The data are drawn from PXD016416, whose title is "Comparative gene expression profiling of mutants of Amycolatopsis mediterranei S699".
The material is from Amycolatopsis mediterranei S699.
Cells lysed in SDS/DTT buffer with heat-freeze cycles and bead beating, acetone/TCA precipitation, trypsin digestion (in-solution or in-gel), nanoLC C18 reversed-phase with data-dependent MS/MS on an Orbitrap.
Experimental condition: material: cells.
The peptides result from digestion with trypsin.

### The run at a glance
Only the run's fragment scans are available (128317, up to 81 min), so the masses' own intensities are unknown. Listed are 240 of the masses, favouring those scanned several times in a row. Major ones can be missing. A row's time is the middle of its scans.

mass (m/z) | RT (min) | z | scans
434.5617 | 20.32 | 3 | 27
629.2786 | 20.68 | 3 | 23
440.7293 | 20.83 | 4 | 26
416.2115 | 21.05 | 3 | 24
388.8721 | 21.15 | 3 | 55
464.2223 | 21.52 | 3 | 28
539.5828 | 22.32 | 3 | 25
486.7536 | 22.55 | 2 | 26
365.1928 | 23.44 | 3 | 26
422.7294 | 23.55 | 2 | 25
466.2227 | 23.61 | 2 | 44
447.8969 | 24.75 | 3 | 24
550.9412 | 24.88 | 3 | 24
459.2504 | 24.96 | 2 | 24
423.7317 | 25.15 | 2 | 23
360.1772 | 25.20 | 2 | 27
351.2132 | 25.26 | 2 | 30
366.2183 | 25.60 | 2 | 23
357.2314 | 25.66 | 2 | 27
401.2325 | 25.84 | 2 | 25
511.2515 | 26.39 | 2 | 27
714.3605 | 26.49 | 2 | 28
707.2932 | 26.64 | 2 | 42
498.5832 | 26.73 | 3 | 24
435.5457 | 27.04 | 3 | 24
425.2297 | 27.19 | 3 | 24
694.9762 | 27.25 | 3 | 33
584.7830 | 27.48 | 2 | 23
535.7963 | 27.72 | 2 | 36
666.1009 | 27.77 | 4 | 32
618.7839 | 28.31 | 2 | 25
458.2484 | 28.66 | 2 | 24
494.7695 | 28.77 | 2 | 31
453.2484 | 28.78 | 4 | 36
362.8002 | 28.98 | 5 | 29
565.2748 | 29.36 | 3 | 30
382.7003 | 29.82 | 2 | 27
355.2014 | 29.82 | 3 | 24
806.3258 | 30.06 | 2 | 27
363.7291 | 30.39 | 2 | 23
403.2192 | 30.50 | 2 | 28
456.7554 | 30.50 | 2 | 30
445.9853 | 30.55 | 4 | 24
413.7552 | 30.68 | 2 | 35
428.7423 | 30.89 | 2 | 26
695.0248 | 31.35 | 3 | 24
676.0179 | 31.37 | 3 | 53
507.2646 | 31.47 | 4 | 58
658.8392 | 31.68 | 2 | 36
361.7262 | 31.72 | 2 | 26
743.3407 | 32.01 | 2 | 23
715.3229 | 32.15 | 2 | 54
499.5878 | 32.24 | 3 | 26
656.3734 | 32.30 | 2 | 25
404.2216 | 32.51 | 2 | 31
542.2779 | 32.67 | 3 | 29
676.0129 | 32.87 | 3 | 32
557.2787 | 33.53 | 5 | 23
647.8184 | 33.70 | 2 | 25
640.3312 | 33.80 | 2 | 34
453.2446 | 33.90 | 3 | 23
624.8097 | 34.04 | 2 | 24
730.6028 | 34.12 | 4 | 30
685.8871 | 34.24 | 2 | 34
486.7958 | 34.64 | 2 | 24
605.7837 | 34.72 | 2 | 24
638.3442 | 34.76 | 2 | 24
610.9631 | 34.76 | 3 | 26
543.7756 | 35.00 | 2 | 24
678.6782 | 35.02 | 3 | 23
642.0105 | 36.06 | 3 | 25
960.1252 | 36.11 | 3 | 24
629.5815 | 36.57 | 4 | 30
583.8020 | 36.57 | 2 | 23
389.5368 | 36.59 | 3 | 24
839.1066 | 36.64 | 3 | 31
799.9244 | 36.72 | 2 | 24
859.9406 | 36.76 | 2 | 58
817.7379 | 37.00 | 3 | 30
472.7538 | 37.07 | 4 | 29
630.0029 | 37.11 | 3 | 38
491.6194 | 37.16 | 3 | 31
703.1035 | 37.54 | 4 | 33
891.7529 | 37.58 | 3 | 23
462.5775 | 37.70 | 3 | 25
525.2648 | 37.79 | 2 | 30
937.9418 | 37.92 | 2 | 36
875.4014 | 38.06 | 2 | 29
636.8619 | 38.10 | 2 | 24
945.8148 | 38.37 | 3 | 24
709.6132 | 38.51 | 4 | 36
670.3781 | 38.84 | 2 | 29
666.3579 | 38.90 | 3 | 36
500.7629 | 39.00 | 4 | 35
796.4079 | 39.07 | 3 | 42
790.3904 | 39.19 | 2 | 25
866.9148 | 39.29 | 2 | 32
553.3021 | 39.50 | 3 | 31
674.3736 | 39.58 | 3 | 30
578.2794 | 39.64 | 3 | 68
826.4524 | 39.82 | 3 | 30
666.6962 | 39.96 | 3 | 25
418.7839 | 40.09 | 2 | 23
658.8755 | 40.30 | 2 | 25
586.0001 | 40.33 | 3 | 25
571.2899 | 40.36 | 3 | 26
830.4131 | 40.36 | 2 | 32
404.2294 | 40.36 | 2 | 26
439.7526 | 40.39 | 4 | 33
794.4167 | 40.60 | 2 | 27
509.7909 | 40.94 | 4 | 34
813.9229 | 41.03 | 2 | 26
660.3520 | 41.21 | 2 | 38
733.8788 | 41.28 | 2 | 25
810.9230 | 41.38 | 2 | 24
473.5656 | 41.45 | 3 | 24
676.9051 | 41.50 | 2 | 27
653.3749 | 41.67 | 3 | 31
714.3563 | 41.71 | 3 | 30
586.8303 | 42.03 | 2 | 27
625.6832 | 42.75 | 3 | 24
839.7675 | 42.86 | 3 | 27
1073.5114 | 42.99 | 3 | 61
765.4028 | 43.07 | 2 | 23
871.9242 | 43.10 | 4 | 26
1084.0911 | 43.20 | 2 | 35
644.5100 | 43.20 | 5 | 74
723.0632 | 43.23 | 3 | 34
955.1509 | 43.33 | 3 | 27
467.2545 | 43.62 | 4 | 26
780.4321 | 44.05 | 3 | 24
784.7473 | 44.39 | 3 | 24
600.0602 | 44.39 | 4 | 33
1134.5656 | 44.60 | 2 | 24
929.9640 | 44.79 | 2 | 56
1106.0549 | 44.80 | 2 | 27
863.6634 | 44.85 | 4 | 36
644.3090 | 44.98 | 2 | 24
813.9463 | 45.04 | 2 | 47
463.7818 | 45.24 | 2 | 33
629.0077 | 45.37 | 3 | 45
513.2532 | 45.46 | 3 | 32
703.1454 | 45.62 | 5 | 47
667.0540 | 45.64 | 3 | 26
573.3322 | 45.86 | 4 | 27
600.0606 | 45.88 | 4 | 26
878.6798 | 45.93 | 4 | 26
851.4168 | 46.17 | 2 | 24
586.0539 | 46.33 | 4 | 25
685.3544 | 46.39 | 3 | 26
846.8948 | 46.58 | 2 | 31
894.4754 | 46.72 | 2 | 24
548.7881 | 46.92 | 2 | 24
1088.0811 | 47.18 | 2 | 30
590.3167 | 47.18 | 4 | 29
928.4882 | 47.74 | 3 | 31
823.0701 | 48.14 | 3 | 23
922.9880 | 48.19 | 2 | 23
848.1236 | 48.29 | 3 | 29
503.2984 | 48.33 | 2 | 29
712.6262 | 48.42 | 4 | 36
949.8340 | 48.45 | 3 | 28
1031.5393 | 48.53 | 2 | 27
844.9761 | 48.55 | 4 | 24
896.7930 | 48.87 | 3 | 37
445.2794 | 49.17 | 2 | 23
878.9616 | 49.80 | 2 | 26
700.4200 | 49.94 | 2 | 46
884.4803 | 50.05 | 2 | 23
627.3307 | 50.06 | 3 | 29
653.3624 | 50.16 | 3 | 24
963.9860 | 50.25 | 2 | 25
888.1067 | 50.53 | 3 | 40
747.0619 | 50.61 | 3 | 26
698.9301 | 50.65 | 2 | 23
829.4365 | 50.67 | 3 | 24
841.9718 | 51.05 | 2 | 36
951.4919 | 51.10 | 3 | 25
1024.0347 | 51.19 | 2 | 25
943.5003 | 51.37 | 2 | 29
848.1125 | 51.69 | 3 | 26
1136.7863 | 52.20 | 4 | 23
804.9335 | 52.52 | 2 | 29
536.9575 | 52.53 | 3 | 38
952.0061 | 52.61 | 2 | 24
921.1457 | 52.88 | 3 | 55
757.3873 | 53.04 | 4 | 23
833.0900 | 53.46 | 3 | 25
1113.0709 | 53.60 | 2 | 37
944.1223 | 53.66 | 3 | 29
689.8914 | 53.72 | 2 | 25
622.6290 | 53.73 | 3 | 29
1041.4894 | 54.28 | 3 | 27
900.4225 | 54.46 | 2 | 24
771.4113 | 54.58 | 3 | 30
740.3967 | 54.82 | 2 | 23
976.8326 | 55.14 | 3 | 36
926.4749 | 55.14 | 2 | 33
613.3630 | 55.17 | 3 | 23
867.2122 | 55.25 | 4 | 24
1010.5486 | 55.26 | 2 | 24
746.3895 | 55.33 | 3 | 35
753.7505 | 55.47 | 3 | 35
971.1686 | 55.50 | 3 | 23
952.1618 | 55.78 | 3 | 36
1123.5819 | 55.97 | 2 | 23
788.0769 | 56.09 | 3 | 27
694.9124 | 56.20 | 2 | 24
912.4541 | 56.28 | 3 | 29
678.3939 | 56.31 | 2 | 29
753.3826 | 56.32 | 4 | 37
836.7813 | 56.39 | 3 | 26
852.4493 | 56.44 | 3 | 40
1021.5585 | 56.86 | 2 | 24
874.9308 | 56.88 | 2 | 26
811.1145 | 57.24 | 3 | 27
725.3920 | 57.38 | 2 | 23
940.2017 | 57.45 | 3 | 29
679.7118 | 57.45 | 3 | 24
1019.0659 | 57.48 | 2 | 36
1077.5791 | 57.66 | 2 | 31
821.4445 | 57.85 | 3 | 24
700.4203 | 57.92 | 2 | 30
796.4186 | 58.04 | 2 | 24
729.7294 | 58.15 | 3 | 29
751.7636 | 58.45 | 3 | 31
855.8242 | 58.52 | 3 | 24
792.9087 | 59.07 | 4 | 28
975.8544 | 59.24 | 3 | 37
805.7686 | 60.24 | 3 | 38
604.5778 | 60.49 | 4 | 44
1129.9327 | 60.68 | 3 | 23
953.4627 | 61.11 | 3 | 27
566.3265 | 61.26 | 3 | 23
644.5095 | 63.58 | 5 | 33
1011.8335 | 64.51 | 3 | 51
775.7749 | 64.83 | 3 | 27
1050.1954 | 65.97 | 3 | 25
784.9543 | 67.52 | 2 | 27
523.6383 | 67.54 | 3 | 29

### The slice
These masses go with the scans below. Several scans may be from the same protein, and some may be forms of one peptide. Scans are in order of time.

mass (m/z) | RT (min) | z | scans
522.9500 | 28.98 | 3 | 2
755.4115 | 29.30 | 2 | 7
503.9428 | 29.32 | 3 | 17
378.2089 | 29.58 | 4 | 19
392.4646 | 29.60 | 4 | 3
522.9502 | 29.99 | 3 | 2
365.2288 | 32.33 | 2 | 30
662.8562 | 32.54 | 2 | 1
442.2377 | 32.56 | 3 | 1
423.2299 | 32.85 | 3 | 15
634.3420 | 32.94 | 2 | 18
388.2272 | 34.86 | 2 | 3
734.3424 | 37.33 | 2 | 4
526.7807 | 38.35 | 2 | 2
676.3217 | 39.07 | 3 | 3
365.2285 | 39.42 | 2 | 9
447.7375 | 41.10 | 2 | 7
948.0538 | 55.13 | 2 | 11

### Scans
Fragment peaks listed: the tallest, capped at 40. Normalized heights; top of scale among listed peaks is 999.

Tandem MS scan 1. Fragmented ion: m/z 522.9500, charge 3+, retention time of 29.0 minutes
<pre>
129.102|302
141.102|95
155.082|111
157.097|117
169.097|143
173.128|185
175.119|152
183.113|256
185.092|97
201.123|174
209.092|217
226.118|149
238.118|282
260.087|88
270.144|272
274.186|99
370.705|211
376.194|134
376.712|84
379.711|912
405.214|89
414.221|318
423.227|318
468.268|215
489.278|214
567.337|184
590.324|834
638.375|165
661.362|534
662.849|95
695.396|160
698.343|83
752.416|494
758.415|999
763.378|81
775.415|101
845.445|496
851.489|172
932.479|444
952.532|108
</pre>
Putative peptide: NKDGSLTVNAVH[Carbamidomethyl]VR (strong)
Annotation:
175.119  y1
226.118  b2-NH3
274.186  y2
376.712  y6^2
468.268  y3
567.337  y4
638.375  y5
662.849  y12^2
698.343  b7-H2O
752.416  y6
851.489  y7
952.532  y8

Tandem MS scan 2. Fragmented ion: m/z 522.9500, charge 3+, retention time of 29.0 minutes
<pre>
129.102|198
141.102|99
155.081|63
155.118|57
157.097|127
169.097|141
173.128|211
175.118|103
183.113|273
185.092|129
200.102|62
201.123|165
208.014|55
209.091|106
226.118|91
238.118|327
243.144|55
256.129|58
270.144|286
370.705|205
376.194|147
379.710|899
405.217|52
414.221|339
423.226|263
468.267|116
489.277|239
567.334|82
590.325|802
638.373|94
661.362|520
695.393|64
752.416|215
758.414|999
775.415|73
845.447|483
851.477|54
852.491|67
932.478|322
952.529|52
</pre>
Putative peptide: NKDGSLTVNAVH[Carbamidomethyl]VR (weak)
Annotation:
175.118  y1
226.118  b2-NH3
243.144  b2
468.267  y3
567.334  y4
638.373  y5
752.416  y6
851.477  y7
952.529  y8

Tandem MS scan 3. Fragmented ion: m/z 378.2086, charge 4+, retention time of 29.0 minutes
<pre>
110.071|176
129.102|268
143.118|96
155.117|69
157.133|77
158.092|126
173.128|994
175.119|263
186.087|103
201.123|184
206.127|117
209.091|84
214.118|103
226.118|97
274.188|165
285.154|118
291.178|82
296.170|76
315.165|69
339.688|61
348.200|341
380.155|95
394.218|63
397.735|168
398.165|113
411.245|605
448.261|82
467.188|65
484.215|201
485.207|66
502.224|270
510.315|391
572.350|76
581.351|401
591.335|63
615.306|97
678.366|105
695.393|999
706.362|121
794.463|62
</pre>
Against scan 1, this peptide measures about 57.02 Da lighter. The peaks in common include scan 1's y1 and y2. Shifted by that mass, divided by the ion's charge: scan 1's y3 to 411.245, y4 to 510.315, y5 to 581.351, y6 to 695.393, y6^2 to 348.200.
Putative peptide: NKDGSLTVNAVHVR (very strong)
Annotation:
110.071  immonium H
158.092  y1-NH3
173.128  internal SL-CO
175.119  y1
186.087  internal NA
201.123  internal SL
206.127  y3^2
214.118  internal VN
226.118  b2-NH3
274.188  y2
285.154  internal VNA
291.178  y5^2
315.165  internal TVN
339.688  y6-NH3^2
348.200  y6^2
394.218  y3-NH3
397.735  y7^2
398.165  b4-NH3
411.245  y3
448.261  y8^2
484.215  b5-H2O
502.224  b5
510.315  y4
581.351  y5
615.306  b6
678.366  y6-NH3
695.393  y6
794.463  y7

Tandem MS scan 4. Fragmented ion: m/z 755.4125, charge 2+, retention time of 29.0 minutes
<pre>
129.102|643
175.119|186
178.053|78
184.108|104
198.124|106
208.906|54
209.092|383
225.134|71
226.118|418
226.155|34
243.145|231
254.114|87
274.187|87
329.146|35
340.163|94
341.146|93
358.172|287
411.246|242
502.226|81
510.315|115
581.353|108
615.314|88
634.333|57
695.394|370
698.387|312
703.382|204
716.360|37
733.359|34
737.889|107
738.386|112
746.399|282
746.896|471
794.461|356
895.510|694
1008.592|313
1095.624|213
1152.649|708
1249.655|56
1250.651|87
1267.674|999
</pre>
Same neutral mass as scan 3, at another charge and at about the same time. Recurring here: scan 3's b6, y1, y2, y3, y4, y5, y6 and y7.
Putative peptide: NKDGSLTVNAVHVR (very strong)
Annotation:
175.119  y1
225.134  b2-H2O
226.118  b2-NH3
243.145  b2
274.187  y2
340.163  b3-H2O
341.146  b3-NH3
358.172  b3
411.246  y3
502.226  b5
510.315  y4
581.353  y5
615.314  b6
695.394  y6
698.387  y13^2
716.360  b7
746.399  precursor-H2O^2
746.896  precursor-NH3^2
794.461  y7
895.510  y8
1008.592  y9
1095.624  y10
1152.649  y11
1249.655  y12-H2O
1250.651  y12-NH3
1267.674  y12

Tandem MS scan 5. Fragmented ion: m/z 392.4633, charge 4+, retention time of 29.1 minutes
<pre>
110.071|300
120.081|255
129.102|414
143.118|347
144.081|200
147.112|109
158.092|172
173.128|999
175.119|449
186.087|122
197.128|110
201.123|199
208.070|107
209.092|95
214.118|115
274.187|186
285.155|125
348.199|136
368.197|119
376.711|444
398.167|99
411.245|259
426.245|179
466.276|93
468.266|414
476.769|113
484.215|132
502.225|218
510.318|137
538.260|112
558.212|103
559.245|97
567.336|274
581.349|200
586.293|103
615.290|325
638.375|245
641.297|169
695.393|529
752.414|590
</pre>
The same neutral mass as scan 1, at another charge and at about the same time. The peaks in common include scan 1's y1, y2, y3, y4, y5, y6 and y6^2.
Putative peptide: NKDGSLTVNAVH[Carbamidomethyl]VR (moderate)
Annotation:
110.071  immonium H
158.092  y1-NH3
173.128  internal SL-CO
175.119  y1
186.087  internal NA
201.123  internal SL
214.118  internal VN
274.187  y2
285.155  internal VNA
368.197  y6-NH3^2
376.711  y6^2
398.167  b4-NH3
426.245  y7^2
468.266  y3
476.769  y8^2
484.215  b5-H2O
502.225  b5
567.336  y4
638.375  y5
752.414  y6

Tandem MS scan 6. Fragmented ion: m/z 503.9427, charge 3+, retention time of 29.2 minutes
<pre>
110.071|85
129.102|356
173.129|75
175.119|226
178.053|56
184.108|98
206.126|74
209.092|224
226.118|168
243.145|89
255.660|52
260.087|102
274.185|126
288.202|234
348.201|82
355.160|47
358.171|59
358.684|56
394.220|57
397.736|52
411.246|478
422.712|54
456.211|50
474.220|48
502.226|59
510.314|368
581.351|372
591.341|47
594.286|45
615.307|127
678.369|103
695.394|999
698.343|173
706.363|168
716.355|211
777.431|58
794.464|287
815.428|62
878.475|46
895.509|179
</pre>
Same neutral mass as scan 3, in a different charge state and at about the same time. The peaks in common include that scan's y3, y3^2, y4, y5, y6, y6^2, y7 and y7^2.
Putative peptide: NKDGSLTVNAVHVR (strong)
Annotation:
110.071  immonium H
175.119  y1
206.126  y3^2
226.118  b2-NH3
243.145  b2
255.660  y4^2
260.087  internal DGS
274.185  y2
348.201  y6^2
358.171  b3
358.684  b7^2
394.220  y3-NH3
397.736  y7^2
411.246  y3
502.226  b5
510.314  y4
581.351  y5
615.307  b6
678.369  y6-NH3
695.394  y6
698.343  b7-H2O
716.355  b7
777.431  y7-NH3
794.464  y7
815.428  b8
878.475  y8-NH3
895.509  y8

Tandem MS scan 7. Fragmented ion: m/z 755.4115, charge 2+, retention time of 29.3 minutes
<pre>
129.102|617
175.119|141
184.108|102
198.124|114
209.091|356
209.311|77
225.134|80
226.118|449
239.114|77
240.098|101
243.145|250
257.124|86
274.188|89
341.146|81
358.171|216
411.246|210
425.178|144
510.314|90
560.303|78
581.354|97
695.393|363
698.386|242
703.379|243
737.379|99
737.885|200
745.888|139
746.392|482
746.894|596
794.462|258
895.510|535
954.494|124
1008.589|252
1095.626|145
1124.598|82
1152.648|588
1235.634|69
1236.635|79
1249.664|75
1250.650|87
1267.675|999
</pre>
Same precursor as scan 4 and at about the same time. Recurring here: that scan's y6, y7, y8, y9, y10, y11, y12 and y13^2.
Putative peptide: NKDGSLTVNAVHVR (very strong)
Annotation:
175.119  y1
225.134  b2-H2O
226.118  b2-NH3
243.145  b2
274.188  y2
341.146  b3-NH3
358.171  b3
411.246  y3
510.314  y4
581.354  y5
695.393  y6
698.386  y13^2
746.894  precursor-NH3^2
794.462  y7
895.510  y8
1008.589  y9
1095.626  y10
1152.648  y11
1236.635  b12
1249.664  y12-H2O
1250.650  y12-NH3
1267.675  y12

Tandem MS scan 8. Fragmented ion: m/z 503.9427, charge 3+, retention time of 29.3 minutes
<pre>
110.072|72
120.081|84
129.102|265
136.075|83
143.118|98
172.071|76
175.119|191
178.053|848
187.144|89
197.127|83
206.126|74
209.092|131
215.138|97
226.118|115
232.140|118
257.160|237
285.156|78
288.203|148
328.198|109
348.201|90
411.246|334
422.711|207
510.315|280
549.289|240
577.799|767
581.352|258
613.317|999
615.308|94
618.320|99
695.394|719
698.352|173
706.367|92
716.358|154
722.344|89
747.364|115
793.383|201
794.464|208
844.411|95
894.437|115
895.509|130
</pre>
Same precursor as scan 6 and at about the same time. Shared peaks include that scan's y3, y3^2, y4, y5, y6, y6^2, y7 and y8.
Putative peptide: NKDGSLTVNAVHVR (very strong)
Annotation:
110.072  immonium H
175.119  y1
206.126  y3^2
226.118  b2-NH3
257.160  y2-NH3
285.156  internal VNA
348.201  y6^2
411.246  y3
510.315  y4
581.352  y5
615.308  b6
695.394  y6
698.352  b7-H2O
716.358  b7
794.464  y7
895.509  y8

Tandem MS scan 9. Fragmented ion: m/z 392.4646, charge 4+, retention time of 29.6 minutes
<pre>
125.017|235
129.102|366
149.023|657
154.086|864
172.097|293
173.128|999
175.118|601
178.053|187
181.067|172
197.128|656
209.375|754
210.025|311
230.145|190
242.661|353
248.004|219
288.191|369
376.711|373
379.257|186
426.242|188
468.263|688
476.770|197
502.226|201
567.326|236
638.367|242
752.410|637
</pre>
Same neutral mass as scan 1, at another charge. The peaks in common include scan 1's y1, y3, y4, y5, y6 and y6^2.
Putative peptide: NKDGSLTVNAVH[Carbamidomethyl]VR (moderate)
Annotation:
175.118  y1
376.711  y6^2
426.242  y7^2
468.263  y3
476.770  y8^2
502.226  b5
567.326  y4
638.367  y5
752.410  y6

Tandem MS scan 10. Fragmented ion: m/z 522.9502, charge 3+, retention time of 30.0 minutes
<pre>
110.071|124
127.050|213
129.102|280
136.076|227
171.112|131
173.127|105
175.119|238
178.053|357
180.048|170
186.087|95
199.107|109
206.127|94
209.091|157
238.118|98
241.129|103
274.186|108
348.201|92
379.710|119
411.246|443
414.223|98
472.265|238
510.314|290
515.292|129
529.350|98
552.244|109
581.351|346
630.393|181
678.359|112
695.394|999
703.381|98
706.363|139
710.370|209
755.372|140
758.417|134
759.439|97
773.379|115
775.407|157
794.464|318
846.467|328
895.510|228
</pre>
Against scan 4, this peptide measures about 57.02 Da heavier. The peaks in common include scan 4's y1, y2, y3, y4, y5, y6, y7 and y8. Shifted by that mass: that scan's b7 to 773.379.
Putative peptide: [Carbamidomethyl]-NKDGSLTVNAVHVR (weak); or NKD[Carbamidomethyl]GSLTVNAVHVR (very weak)
Too few site-determining ions to place the modification firmly.
Annotation (best match):
110.071  immonium H
171.112  internal AV
175.119  y1
186.087  internal NA
206.127  y3^2
274.186  y2
348.201  y6^2
411.246  y3
510.314  y4
581.351  y5
695.394  y6
755.372  b7-H2O
773.379  b7
794.464  y7
895.510  y8

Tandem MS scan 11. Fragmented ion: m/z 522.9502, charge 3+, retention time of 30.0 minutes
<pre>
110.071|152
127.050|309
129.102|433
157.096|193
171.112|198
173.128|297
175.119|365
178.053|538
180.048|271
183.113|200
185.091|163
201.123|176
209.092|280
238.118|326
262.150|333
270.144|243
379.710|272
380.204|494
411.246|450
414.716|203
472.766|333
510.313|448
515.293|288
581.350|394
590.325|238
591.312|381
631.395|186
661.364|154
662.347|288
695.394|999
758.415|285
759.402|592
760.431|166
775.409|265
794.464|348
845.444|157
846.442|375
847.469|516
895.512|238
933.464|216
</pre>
Putative peptide: [Carbamidomethyl]-NKDGSLTVNAVHVR (weak); or NKD[Carbamidomethyl]GSLTVNAVHVR (very weak)
Too few site-determining ions to place the modification firmly.
Annotation (best match):
110.071  immonium H
175.119  y1
411.246  y3
510.313  y4
581.350  y5
695.394  y6
794.464  y7
895.512  y8

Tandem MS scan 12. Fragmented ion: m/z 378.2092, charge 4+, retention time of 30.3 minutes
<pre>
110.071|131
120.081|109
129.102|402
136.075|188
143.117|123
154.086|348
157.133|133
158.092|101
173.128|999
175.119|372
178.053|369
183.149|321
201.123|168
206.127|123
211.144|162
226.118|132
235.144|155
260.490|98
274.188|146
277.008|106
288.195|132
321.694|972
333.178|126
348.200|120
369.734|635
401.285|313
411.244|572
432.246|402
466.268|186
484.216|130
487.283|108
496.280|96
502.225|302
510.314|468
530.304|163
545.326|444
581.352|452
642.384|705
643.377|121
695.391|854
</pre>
Same neutral mass as scan 7, in a different charge state. The peaks in common include scan 7's y1, y2, y3, y4, y5 and y6.
Putative peptide: NKDGSLTVNAVHVR (very strong)
Annotation:
110.071  immonium H
158.092  y1-NH3
175.119  y1
206.127  y3^2
226.118  b2-NH3
274.188  y2
348.200  y6^2
411.244  y3
484.216  b5-H2O
502.225  b5
510.314  y4
581.352  y5
695.391  y6

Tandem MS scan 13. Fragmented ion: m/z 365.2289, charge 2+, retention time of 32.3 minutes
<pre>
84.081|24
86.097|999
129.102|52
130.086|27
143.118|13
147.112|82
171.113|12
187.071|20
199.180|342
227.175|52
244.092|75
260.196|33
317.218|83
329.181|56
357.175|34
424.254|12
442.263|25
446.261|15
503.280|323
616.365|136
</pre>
Putative peptide: LLGEGLK (very strong)
Annotation:
84.081  immonium K-NH3
86.097  immonium L/I
129.102  y1-H2O
130.086  y1-NH3
143.118  internal LG-CO
147.112  y1
171.113  internal LG
187.071  internal GE
199.180  a2
227.175  b2
244.092  internal GEG
260.196  y2
317.218  y3
357.175  internal LGEG
446.261  y4
503.280  y5
616.365  y6

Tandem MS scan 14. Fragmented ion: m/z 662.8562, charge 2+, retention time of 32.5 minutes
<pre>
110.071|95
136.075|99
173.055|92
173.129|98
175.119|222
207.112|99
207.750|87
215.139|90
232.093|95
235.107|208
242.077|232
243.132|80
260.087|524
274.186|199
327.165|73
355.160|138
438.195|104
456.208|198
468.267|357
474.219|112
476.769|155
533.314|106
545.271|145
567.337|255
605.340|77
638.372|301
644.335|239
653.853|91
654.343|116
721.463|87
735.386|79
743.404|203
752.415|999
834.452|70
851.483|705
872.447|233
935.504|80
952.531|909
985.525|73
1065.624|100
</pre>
Against scan 7, this peptide measures about 185.11 Da lighter. The peaks in common include scan 7's y1 and y2. Shifted by that mass: scan 7's b3 to 173.055 (b2 here).
Putative peptide: DGSLTVNAVH[Carbamidomethyl]VR (strong)
Annotation:
110.071  immonium H
173.055  b2
175.119  y1
215.139  internal LT
232.093  a3
242.077  b3-H2O
260.087  b3
274.186  y2
355.160  b4-H2O
456.208  b5-H2O
468.267  y3
474.219  b5
476.769  y8^2
533.314  y9^2
567.337  y4
605.340  y11^2
638.372  y5
654.343  precursor-NH3^2
735.386  y6-NH3
752.415  y6
834.452  y7-NH3
851.483  y7
935.504  y8-NH3
952.531  y8
1065.624  y9

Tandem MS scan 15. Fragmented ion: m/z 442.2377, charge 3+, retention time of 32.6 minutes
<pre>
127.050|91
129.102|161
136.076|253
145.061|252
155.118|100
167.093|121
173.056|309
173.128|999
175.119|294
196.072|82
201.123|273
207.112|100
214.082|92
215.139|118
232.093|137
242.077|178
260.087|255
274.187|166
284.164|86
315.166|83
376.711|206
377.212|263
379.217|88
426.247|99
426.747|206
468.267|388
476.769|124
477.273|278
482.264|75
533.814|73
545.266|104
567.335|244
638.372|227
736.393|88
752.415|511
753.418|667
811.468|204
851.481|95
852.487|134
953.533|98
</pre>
Same neutral mass as scan 14, at another charge and at about the same time. The peaks in common include scan 14's y1, y2, y3, y4, y5, y6, y7 and y8^2.
Putative peptide: DGSLTVNAVH[Carbamidomethyl]VR (strong)
Annotation:
145.061  a2
173.056  b2
173.128  internal SL-CO
175.119  y1
201.123  internal SL
215.139  internal LT
232.093  a3
242.077  b3-H2O
260.087  b3
274.187  y2
315.166  internal TVN
376.711  y6^2
426.247  y7^2
468.267  y3
476.769  y8^2
567.335  y4
638.372  y5
752.415  y6
851.481  y7

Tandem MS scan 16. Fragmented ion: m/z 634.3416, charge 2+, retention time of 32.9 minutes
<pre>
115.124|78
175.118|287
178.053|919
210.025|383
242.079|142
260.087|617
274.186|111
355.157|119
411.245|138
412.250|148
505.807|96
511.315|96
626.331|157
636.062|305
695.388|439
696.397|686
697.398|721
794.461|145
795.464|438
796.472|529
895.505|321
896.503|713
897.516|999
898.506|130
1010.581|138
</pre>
Compared with scan 15, the neutral mass is about 57.02 Da lighter. Shared peaks include that scan's b3, y1 and y2. Shifted by that mass: scan 15's y3 to 411.245, y6 to 695.388, y7 to 794.461.
Putative peptide: DGSLTVNAVHVR (very strong)
Annotation:
175.118  y1
242.079  b3-H2O
260.087  b3
274.186  y2
355.157  b4-H2O
411.245  y3
695.388  y6
794.461  y7
895.505  y8

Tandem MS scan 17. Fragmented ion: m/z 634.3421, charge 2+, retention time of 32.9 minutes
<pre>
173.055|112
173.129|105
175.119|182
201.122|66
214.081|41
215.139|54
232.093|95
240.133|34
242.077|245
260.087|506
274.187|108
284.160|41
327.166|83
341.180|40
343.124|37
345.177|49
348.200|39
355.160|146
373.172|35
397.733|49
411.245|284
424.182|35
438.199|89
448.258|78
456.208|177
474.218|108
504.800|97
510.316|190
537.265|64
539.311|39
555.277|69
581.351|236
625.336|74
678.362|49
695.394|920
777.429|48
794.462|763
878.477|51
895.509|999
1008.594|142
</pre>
Same precursor as scan 16 and at about the same time. Recurring here: that scan's b3, y1, y2, y3, y6, y7 and y8.
Putative peptide: DGSLTVNAVHVR (very strong)
Annotation:
173.055  b2
173.129  internal SL-CO
175.119  y1
201.122  internal SL
215.139  internal LT
232.093  a3
242.077  b3-H2O
260.087  b3
274.187  y2
345.177  a4
348.200  y6^2
355.160  b4-H2O
373.172  b4
397.733  y7^2
411.245  y3
448.258  y8^2
456.208  b5-H2O
474.218  b5
504.800  y9^2
510.316  y4
539.311  y10-H2O^2
555.277  b6-H2O
581.351  y5
625.336  precursor-H2O^2
678.362  y6-NH3
695.394  y6
777.429  y7-NH3
794.462  y7
878.477  y8-NH3
895.509  y8
1008.594  y9

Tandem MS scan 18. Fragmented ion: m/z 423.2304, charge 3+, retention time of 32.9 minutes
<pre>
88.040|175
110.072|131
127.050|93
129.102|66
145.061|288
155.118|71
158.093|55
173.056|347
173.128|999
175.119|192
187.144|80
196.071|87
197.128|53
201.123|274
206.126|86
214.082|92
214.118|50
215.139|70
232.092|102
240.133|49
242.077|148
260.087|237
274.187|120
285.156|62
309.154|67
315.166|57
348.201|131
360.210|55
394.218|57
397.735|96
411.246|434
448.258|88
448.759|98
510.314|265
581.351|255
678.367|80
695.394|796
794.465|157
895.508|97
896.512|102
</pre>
The same neutral mass as scan 17, in a different charge state and at about the same time. Recurring here: that scan's y4, y5, y6, y6^2, y7, y7^2, y8 and y8^2.
Putative peptide: DGSLTVNAVHVR (very strong)
Annotation:
88.040  a1
110.072  immonium H
145.061  a2
158.093  y1-NH3
173.056  b2
173.128  internal SL-CO
175.119  y1
187.144  internal LT-CO
197.128  internal LT-H2O
201.123  internal SL
206.126  y3^2
214.118  internal VN
215.139  internal LT
232.092  a3
242.077  b3-H2O
260.087  b3
274.187  y2
285.156  internal VNA
315.166  internal TVN
348.201  y6^2
394.218  y3-NH3
397.735  y7^2
411.246  y3
448.258  y8^2
448.759  y8^2 isotope
510.314  y4
581.351  y5
678.367  y6-NH3
695.394  y6
794.465  y7
895.508  y8
896.512  y8 isotope

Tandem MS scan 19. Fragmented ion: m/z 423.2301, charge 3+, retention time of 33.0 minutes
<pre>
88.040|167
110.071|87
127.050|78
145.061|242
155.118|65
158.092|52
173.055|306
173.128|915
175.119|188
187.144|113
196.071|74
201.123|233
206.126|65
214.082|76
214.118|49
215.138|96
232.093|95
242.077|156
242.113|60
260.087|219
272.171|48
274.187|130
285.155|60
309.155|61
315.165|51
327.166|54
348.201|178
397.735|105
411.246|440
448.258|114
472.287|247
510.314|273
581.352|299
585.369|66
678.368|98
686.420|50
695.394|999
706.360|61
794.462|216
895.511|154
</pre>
Same neutral mass as scan 16, at another charge and at about the same time. Recurring here: scan 16's b3, y1, y2, y3, y6, y7 and y8.
Putative peptide: DGSLTVNAVHVR (very strong)
Annotation:
88.040  a1
110.071  immonium H
145.061  a2
158.092  y1-NH3
173.055  b2
173.128  internal SL-CO
175.119  y1
187.144  internal LT-CO
201.123  internal SL
206.126  y3^2
214.118  internal VN
215.138  internal LT
232.093  a3
242.077  b3-H2O
260.087  b3
274.187  y2
285.155  internal VNA
315.165  internal TVN
348.201  y6^2
397.735  y7^2
411.246  y3
448.258  y8^2
510.314  y4
581.352  y5
678.368  y6-NH3
695.394  y6
794.462  y7
895.511  y8

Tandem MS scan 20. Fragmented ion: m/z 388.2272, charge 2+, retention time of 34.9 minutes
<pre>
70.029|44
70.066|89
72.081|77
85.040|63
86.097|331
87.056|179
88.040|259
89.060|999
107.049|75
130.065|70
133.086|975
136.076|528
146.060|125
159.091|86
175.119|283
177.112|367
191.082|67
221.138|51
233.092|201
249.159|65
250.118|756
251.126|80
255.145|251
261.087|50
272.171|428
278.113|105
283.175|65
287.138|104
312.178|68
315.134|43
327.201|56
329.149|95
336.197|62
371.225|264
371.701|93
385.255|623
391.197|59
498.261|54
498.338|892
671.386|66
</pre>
Putative peptide: not identified

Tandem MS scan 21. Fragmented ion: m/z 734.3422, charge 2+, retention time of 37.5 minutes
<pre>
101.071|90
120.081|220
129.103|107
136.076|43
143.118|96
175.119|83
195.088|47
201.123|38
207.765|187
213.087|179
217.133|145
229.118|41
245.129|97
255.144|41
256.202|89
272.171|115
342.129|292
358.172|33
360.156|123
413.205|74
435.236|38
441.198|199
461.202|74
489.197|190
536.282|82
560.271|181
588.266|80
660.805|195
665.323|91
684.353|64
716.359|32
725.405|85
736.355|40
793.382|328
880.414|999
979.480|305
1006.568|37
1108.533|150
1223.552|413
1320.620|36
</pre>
Putative peptide: FPDEVSGAETYPR (very strong)
Annotation:
120.081  immonium F
136.076  immonium Y
175.119  y1
201.123  internal EV-CO
213.087  internal PD
217.133  a2
229.118  internal EV
245.129  b2
255.144  y2-NH3
272.171  y2
342.129  internal PDE
360.156  b3
435.236  y3
441.198  internal PDEV
461.202  a4
489.197  b4
536.282  y4
560.271  a5
588.266  b5
660.805  y12^2
665.323  y5
736.355  y6
793.382  y7
880.414  y8
979.480  y9
1108.533  y10
1223.552  y11
1320.620  y12

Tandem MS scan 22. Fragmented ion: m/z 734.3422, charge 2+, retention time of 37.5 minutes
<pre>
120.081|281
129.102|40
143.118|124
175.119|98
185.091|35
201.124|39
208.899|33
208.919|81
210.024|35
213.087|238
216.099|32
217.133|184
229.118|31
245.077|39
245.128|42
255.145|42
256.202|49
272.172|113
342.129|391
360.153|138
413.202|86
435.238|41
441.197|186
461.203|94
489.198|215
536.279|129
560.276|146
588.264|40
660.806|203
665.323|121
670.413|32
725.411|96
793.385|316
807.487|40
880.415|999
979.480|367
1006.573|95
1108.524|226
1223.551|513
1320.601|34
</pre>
The same precursor as scan 21 and at about the same time. The peaks in common include that scan's y5, y7, y8, y9, y10, y11, y12 and y12^2.
Putative peptide: FPDEVSGAETYPR (very strong)
Annotation:
120.081  immonium F
175.119  y1
185.091  internal PD-CO
201.124  internal EV-CO
213.087  internal PD
216.099  internal SGA
217.133  a2
229.118  internal EV
245.077  internal DE
245.128  b2
255.145  y2-NH3
272.172  y2
342.129  internal PDE
360.153  b3
435.238  y3
441.197  internal PDEV
461.203  a4
489.198  b4
536.279  y4
588.264  b5
660.806  y12^2
665.323  y5
793.385  y7
880.415  y8
979.480  y9
1108.524  y10
1223.551  y11
1320.601  y12

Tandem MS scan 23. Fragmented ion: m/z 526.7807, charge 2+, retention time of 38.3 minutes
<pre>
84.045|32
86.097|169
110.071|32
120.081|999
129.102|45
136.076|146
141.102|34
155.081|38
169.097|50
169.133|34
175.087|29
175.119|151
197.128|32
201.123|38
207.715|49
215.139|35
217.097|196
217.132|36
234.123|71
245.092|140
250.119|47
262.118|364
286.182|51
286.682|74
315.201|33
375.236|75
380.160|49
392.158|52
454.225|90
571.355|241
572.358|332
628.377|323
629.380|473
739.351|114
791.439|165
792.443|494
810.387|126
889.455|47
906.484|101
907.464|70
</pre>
Putative peptide: FNYGPVTVR (very strong)
Annotation:
120.081  immonium F
136.076  immonium Y
155.081  internal GP
169.133  internal PV-CO
175.119  y1
197.128  internal PV
201.123  internal VT
234.123  a2
245.092  b2-NH3
262.118  b2
286.182  y5^2
375.236  y3
571.355  y5
628.377  y6
791.439  y7

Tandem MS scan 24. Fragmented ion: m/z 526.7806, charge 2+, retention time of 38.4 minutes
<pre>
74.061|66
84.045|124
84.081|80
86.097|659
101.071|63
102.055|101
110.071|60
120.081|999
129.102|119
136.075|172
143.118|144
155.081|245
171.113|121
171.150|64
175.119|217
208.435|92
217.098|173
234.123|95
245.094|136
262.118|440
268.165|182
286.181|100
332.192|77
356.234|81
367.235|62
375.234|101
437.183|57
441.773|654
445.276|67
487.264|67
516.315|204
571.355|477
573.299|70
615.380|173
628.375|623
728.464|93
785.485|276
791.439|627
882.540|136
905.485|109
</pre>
Same precursor as scan 23 and at about the same time. Shared peaks include scan 23's b2, y1, y3, y5, y5^2, y6 and y7.
Putative peptide: FNYGPVTVR (very strong)
Annotation:
74.061  immonium T
120.081  immonium F
136.075  immonium Y
155.081  internal GP
175.119  y1
234.123  a2
245.094  b2-NH3
262.118  b2
286.181  y5^2
375.234  y3
571.355  y5
628.375  y6
791.439  y7
905.485  y8
Probably co-isolated: VAPGLVAIAGGK (2+, m/z 526.83): b2 171.113, b3 268.165, y4 332.192, y5 445.276, y6 516.315, y7 615.380, y8 728.464, y9 785.485, y10 882.540

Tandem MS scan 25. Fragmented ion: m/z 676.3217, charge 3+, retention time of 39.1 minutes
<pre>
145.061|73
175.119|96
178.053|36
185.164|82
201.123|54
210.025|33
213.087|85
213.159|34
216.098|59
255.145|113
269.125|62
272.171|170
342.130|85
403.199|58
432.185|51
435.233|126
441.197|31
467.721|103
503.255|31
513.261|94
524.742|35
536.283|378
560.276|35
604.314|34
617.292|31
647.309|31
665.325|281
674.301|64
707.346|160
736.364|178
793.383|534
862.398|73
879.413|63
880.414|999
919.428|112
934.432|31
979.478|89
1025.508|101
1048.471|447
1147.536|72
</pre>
Relative to scan 21, the neutral mass is about 559.27 Da heavier. Recurring here: scan 21's y2, y3, y4, y5, y6, y7, y8 and y9. Moved by the same mass: scan 21's b3 to 919.428 (b9 here), b4 to 1048.471 (b10 here), b5 to 1147.536 (b11 here).
Putative peptide: GGPGYKFPDEVSGAETYPR (very strong)
Annotation:
145.061  internal SG
175.119  y1
213.087  internal PD
216.098  internal SGA
255.145  y2-NH3
269.125  b4
272.171  y2
342.130  internal PDE
432.185  b5
435.233  y3
441.197  internal PDEV
524.742  b10^2
536.283  y4
560.276  b6
647.309  y5-H2O
665.325  y5
707.346  b7
736.364  y6
793.383  y7
862.398  y8-H2O
880.414  y8
919.428  b9
979.478  y9
1048.471  b10
1147.536  b11

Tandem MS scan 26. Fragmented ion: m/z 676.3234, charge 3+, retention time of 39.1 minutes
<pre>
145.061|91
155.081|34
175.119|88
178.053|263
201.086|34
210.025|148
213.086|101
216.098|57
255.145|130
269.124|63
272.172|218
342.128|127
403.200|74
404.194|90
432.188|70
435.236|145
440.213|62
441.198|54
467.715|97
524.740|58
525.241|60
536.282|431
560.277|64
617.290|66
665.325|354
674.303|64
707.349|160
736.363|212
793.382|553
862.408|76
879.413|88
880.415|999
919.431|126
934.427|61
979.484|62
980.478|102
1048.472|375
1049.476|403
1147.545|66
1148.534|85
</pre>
The same precursor as scan 25 and at about the same time. The peaks in common include scan 25's y2, y3, y4, y5, y6, y7, y8 and y9.
Putative peptide: GGPGYKFPDEVSGAETYPR (very strong)
Annotation:
145.061  internal SG
155.081  internal GP
175.119  y1
201.086  internal AE
213.086  internal PD
216.098  internal SGA
255.145  y2-NH3
269.124  b4
272.172  y2
342.128  internal PDE
404.194  a5
432.188  b5
435.236  y3
441.198  internal PDEV
524.740  b10^2
525.241  b10^2 isotope
536.282  y4
560.277  b6
665.325  y5
707.349  b7
736.363  y6
793.382  y7
862.408  y8-H2O
880.415  y8
919.431  b9
979.484  y9
1048.472  b10
1049.476  b10 isotope
1147.545  b11

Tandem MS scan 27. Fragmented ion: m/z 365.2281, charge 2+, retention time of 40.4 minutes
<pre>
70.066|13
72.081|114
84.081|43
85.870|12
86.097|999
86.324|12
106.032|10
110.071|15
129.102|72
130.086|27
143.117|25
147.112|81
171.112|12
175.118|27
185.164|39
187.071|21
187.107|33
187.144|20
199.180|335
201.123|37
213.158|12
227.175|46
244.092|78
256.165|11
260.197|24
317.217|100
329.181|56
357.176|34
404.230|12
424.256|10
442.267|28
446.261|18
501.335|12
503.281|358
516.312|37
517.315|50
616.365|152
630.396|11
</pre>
The same precursor as scan 13, but 8 min later. Shared peaks include scan 13's b2, y1, y2, y3, y4, y5 and y6.
Putative peptide: LLGEGLK (very strong)
Annotation:
84.081  immonium K-NH3
86.097  immonium L/I
129.102  y1-H2O
130.086  y1-NH3
143.117  internal LG-CO
147.112  y1
171.112  internal LG
187.071  internal GE
199.180  a2
227.175  b2
244.092  internal GEG
260.197  y2
317.217  y3
357.176  internal LGEG
446.261  y4
503.281  y5
616.365  y6

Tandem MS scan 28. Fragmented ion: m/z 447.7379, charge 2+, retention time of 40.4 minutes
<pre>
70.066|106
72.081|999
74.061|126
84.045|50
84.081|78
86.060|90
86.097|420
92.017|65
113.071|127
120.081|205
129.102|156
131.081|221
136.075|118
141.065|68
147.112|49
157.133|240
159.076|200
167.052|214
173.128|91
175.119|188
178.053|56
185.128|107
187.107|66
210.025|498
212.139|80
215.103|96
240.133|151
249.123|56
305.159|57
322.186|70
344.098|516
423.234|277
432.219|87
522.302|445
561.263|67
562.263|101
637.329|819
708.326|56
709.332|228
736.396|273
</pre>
Putative peptide: GTVDVTFR (very strong)
Annotation:
72.081  immonium V
74.061  immonium T
120.081  immonium F
131.081  a2
141.065  b2-H2O
159.076  b2
175.119  y1
187.107  internal VD-CO
215.103  internal VD
240.133  b3-H2O
249.123  internal TF
305.159  y2-NH3
322.186  y2
423.234  y3
522.302  y4
637.329  y5
736.396  y6

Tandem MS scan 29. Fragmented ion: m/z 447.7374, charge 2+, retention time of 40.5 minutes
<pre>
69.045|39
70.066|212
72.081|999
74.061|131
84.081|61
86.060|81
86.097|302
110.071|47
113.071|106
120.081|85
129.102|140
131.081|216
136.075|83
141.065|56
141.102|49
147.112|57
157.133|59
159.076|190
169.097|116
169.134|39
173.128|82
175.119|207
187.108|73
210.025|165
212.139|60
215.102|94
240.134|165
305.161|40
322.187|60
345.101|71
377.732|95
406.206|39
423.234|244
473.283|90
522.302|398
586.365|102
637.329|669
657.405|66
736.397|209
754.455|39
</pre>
The same precursor as scan 28 and at about the same time. Shared peaks include that scan's b2, y1, y2, y3, y4, y5 and y6.
Putative peptide: GTVDVTFR (very strong)
Annotation:
72.081  immonium V
74.061  immonium T
120.081  immonium F
131.081  a2
141.065  b2-H2O
159.076  b2
175.119  y1
187.108  internal VD-CO
215.102  internal VD
240.134  b3-H2O
305.161  y2-NH3
322.187  y2
406.206  y3-NH3
423.234  y3
522.302  y4
637.329  y5
736.397  y6

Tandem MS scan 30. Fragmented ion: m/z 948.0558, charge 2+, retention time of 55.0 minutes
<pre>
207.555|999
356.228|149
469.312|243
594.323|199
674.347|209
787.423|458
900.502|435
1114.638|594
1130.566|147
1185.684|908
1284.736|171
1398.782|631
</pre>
Putative peptide: VGLGGLNVATIILNE[Carbamidomethyl]QVK (weak)
Annotation:
356.228  y3-H2O
594.323  b7-NH3
674.347  y5
787.423  y6
900.502  y7
1114.638  y9
1185.684  y10
1284.736  y11
1398.782  y12

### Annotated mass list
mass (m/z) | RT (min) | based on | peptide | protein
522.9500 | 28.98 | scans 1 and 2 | NKDGSLTVNAVH[Carbamidomethyl]VR | Secreted protein (A0A9R0NRF1)
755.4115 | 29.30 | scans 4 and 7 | NKDGSLTVNAVHVR | Secreted protein (A0A9R0NRF1)
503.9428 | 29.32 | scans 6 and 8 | NKDGSLTVNAVHVR | Secreted protein (A0A9R0NRF1)
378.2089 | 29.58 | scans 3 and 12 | NKDGSLTVNAVHVR | Secreted protein (A0A9R0NRF1)
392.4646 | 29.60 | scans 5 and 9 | NKDGSLTVNAVH[Carbamidomethyl]VR (uncertain) | Secreted protein (A0A9R0NRF1), if the peptide is right
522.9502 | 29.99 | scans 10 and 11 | [Carbamidomethyl]-NKDGSLTVNAVHVR (uncertain) | Secreted protein (A0A9R0NRF1), if the peptide is right
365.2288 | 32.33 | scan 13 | LLGEGLK | Secreted protein (A0A9R0NRF1)
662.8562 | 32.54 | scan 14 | DGSLTVNAVH[Carbamidomethyl]VR | Secreted protein (A0A9R0NRF1)
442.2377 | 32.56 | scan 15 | DGSLTVNAVH[Carbamidomethyl]VR | Secreted protein (A0A9R0NRF1)
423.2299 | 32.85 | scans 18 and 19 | DGSLTVNAVHVR | Secreted protein (A0A9R0NRF1)
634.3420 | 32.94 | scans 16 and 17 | DGSLTVNAVHVR | Secreted protein (A0A9R0NRF1)
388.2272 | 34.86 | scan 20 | no label | -
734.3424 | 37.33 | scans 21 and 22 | FPDEVSGAETYPR | Peptidyl-prolyl cis-trans isomerase (A0A9R0NTZ7)
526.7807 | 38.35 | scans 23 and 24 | FNYGPVTVR | Peptidyl-prolyl cis-trans isomerase (A0A9R0NTZ7)
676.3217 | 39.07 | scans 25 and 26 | GGPGYKFPDEVSGAETYPR | Peptidyl-prolyl cis-trans isomerase (A0A9R0NTZ7)
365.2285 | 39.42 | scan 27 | LLGEGLK | Secreted protein (A0A9R0NRF1)
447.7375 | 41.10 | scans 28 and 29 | GTVDVTFR | Peptidyl-prolyl cis-trans isomerase (A0A9R0NTZ7)
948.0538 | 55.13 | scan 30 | VGLGGLNVATIILNE[Carbamidomethyl]QVK (only a guess) | Secreted protein (A0A9R0NRF1), if the peptide is right

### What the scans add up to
- Scans 1, 3, 4, 6, 7, 8, 12, 13, 14, 15, 16, 17, 18, 19 and 27: 3 peptides of Secreted protein (RAM_03835, A0A9R0NRF1). These scans cover residues 180-200 of its 255 residues. Scans 2, 5, 9, 10, 11 and 30 may belong here too.
- Scans 21, 22, 23, 24, 25, 26, 28 and 29: 4 peptides of Peptidyl-prolyl cis-trans isomerase (RAM_10325, A0A9R0NTZ7). These scans cover residues 31-47 and 98-116 of its 193 residues.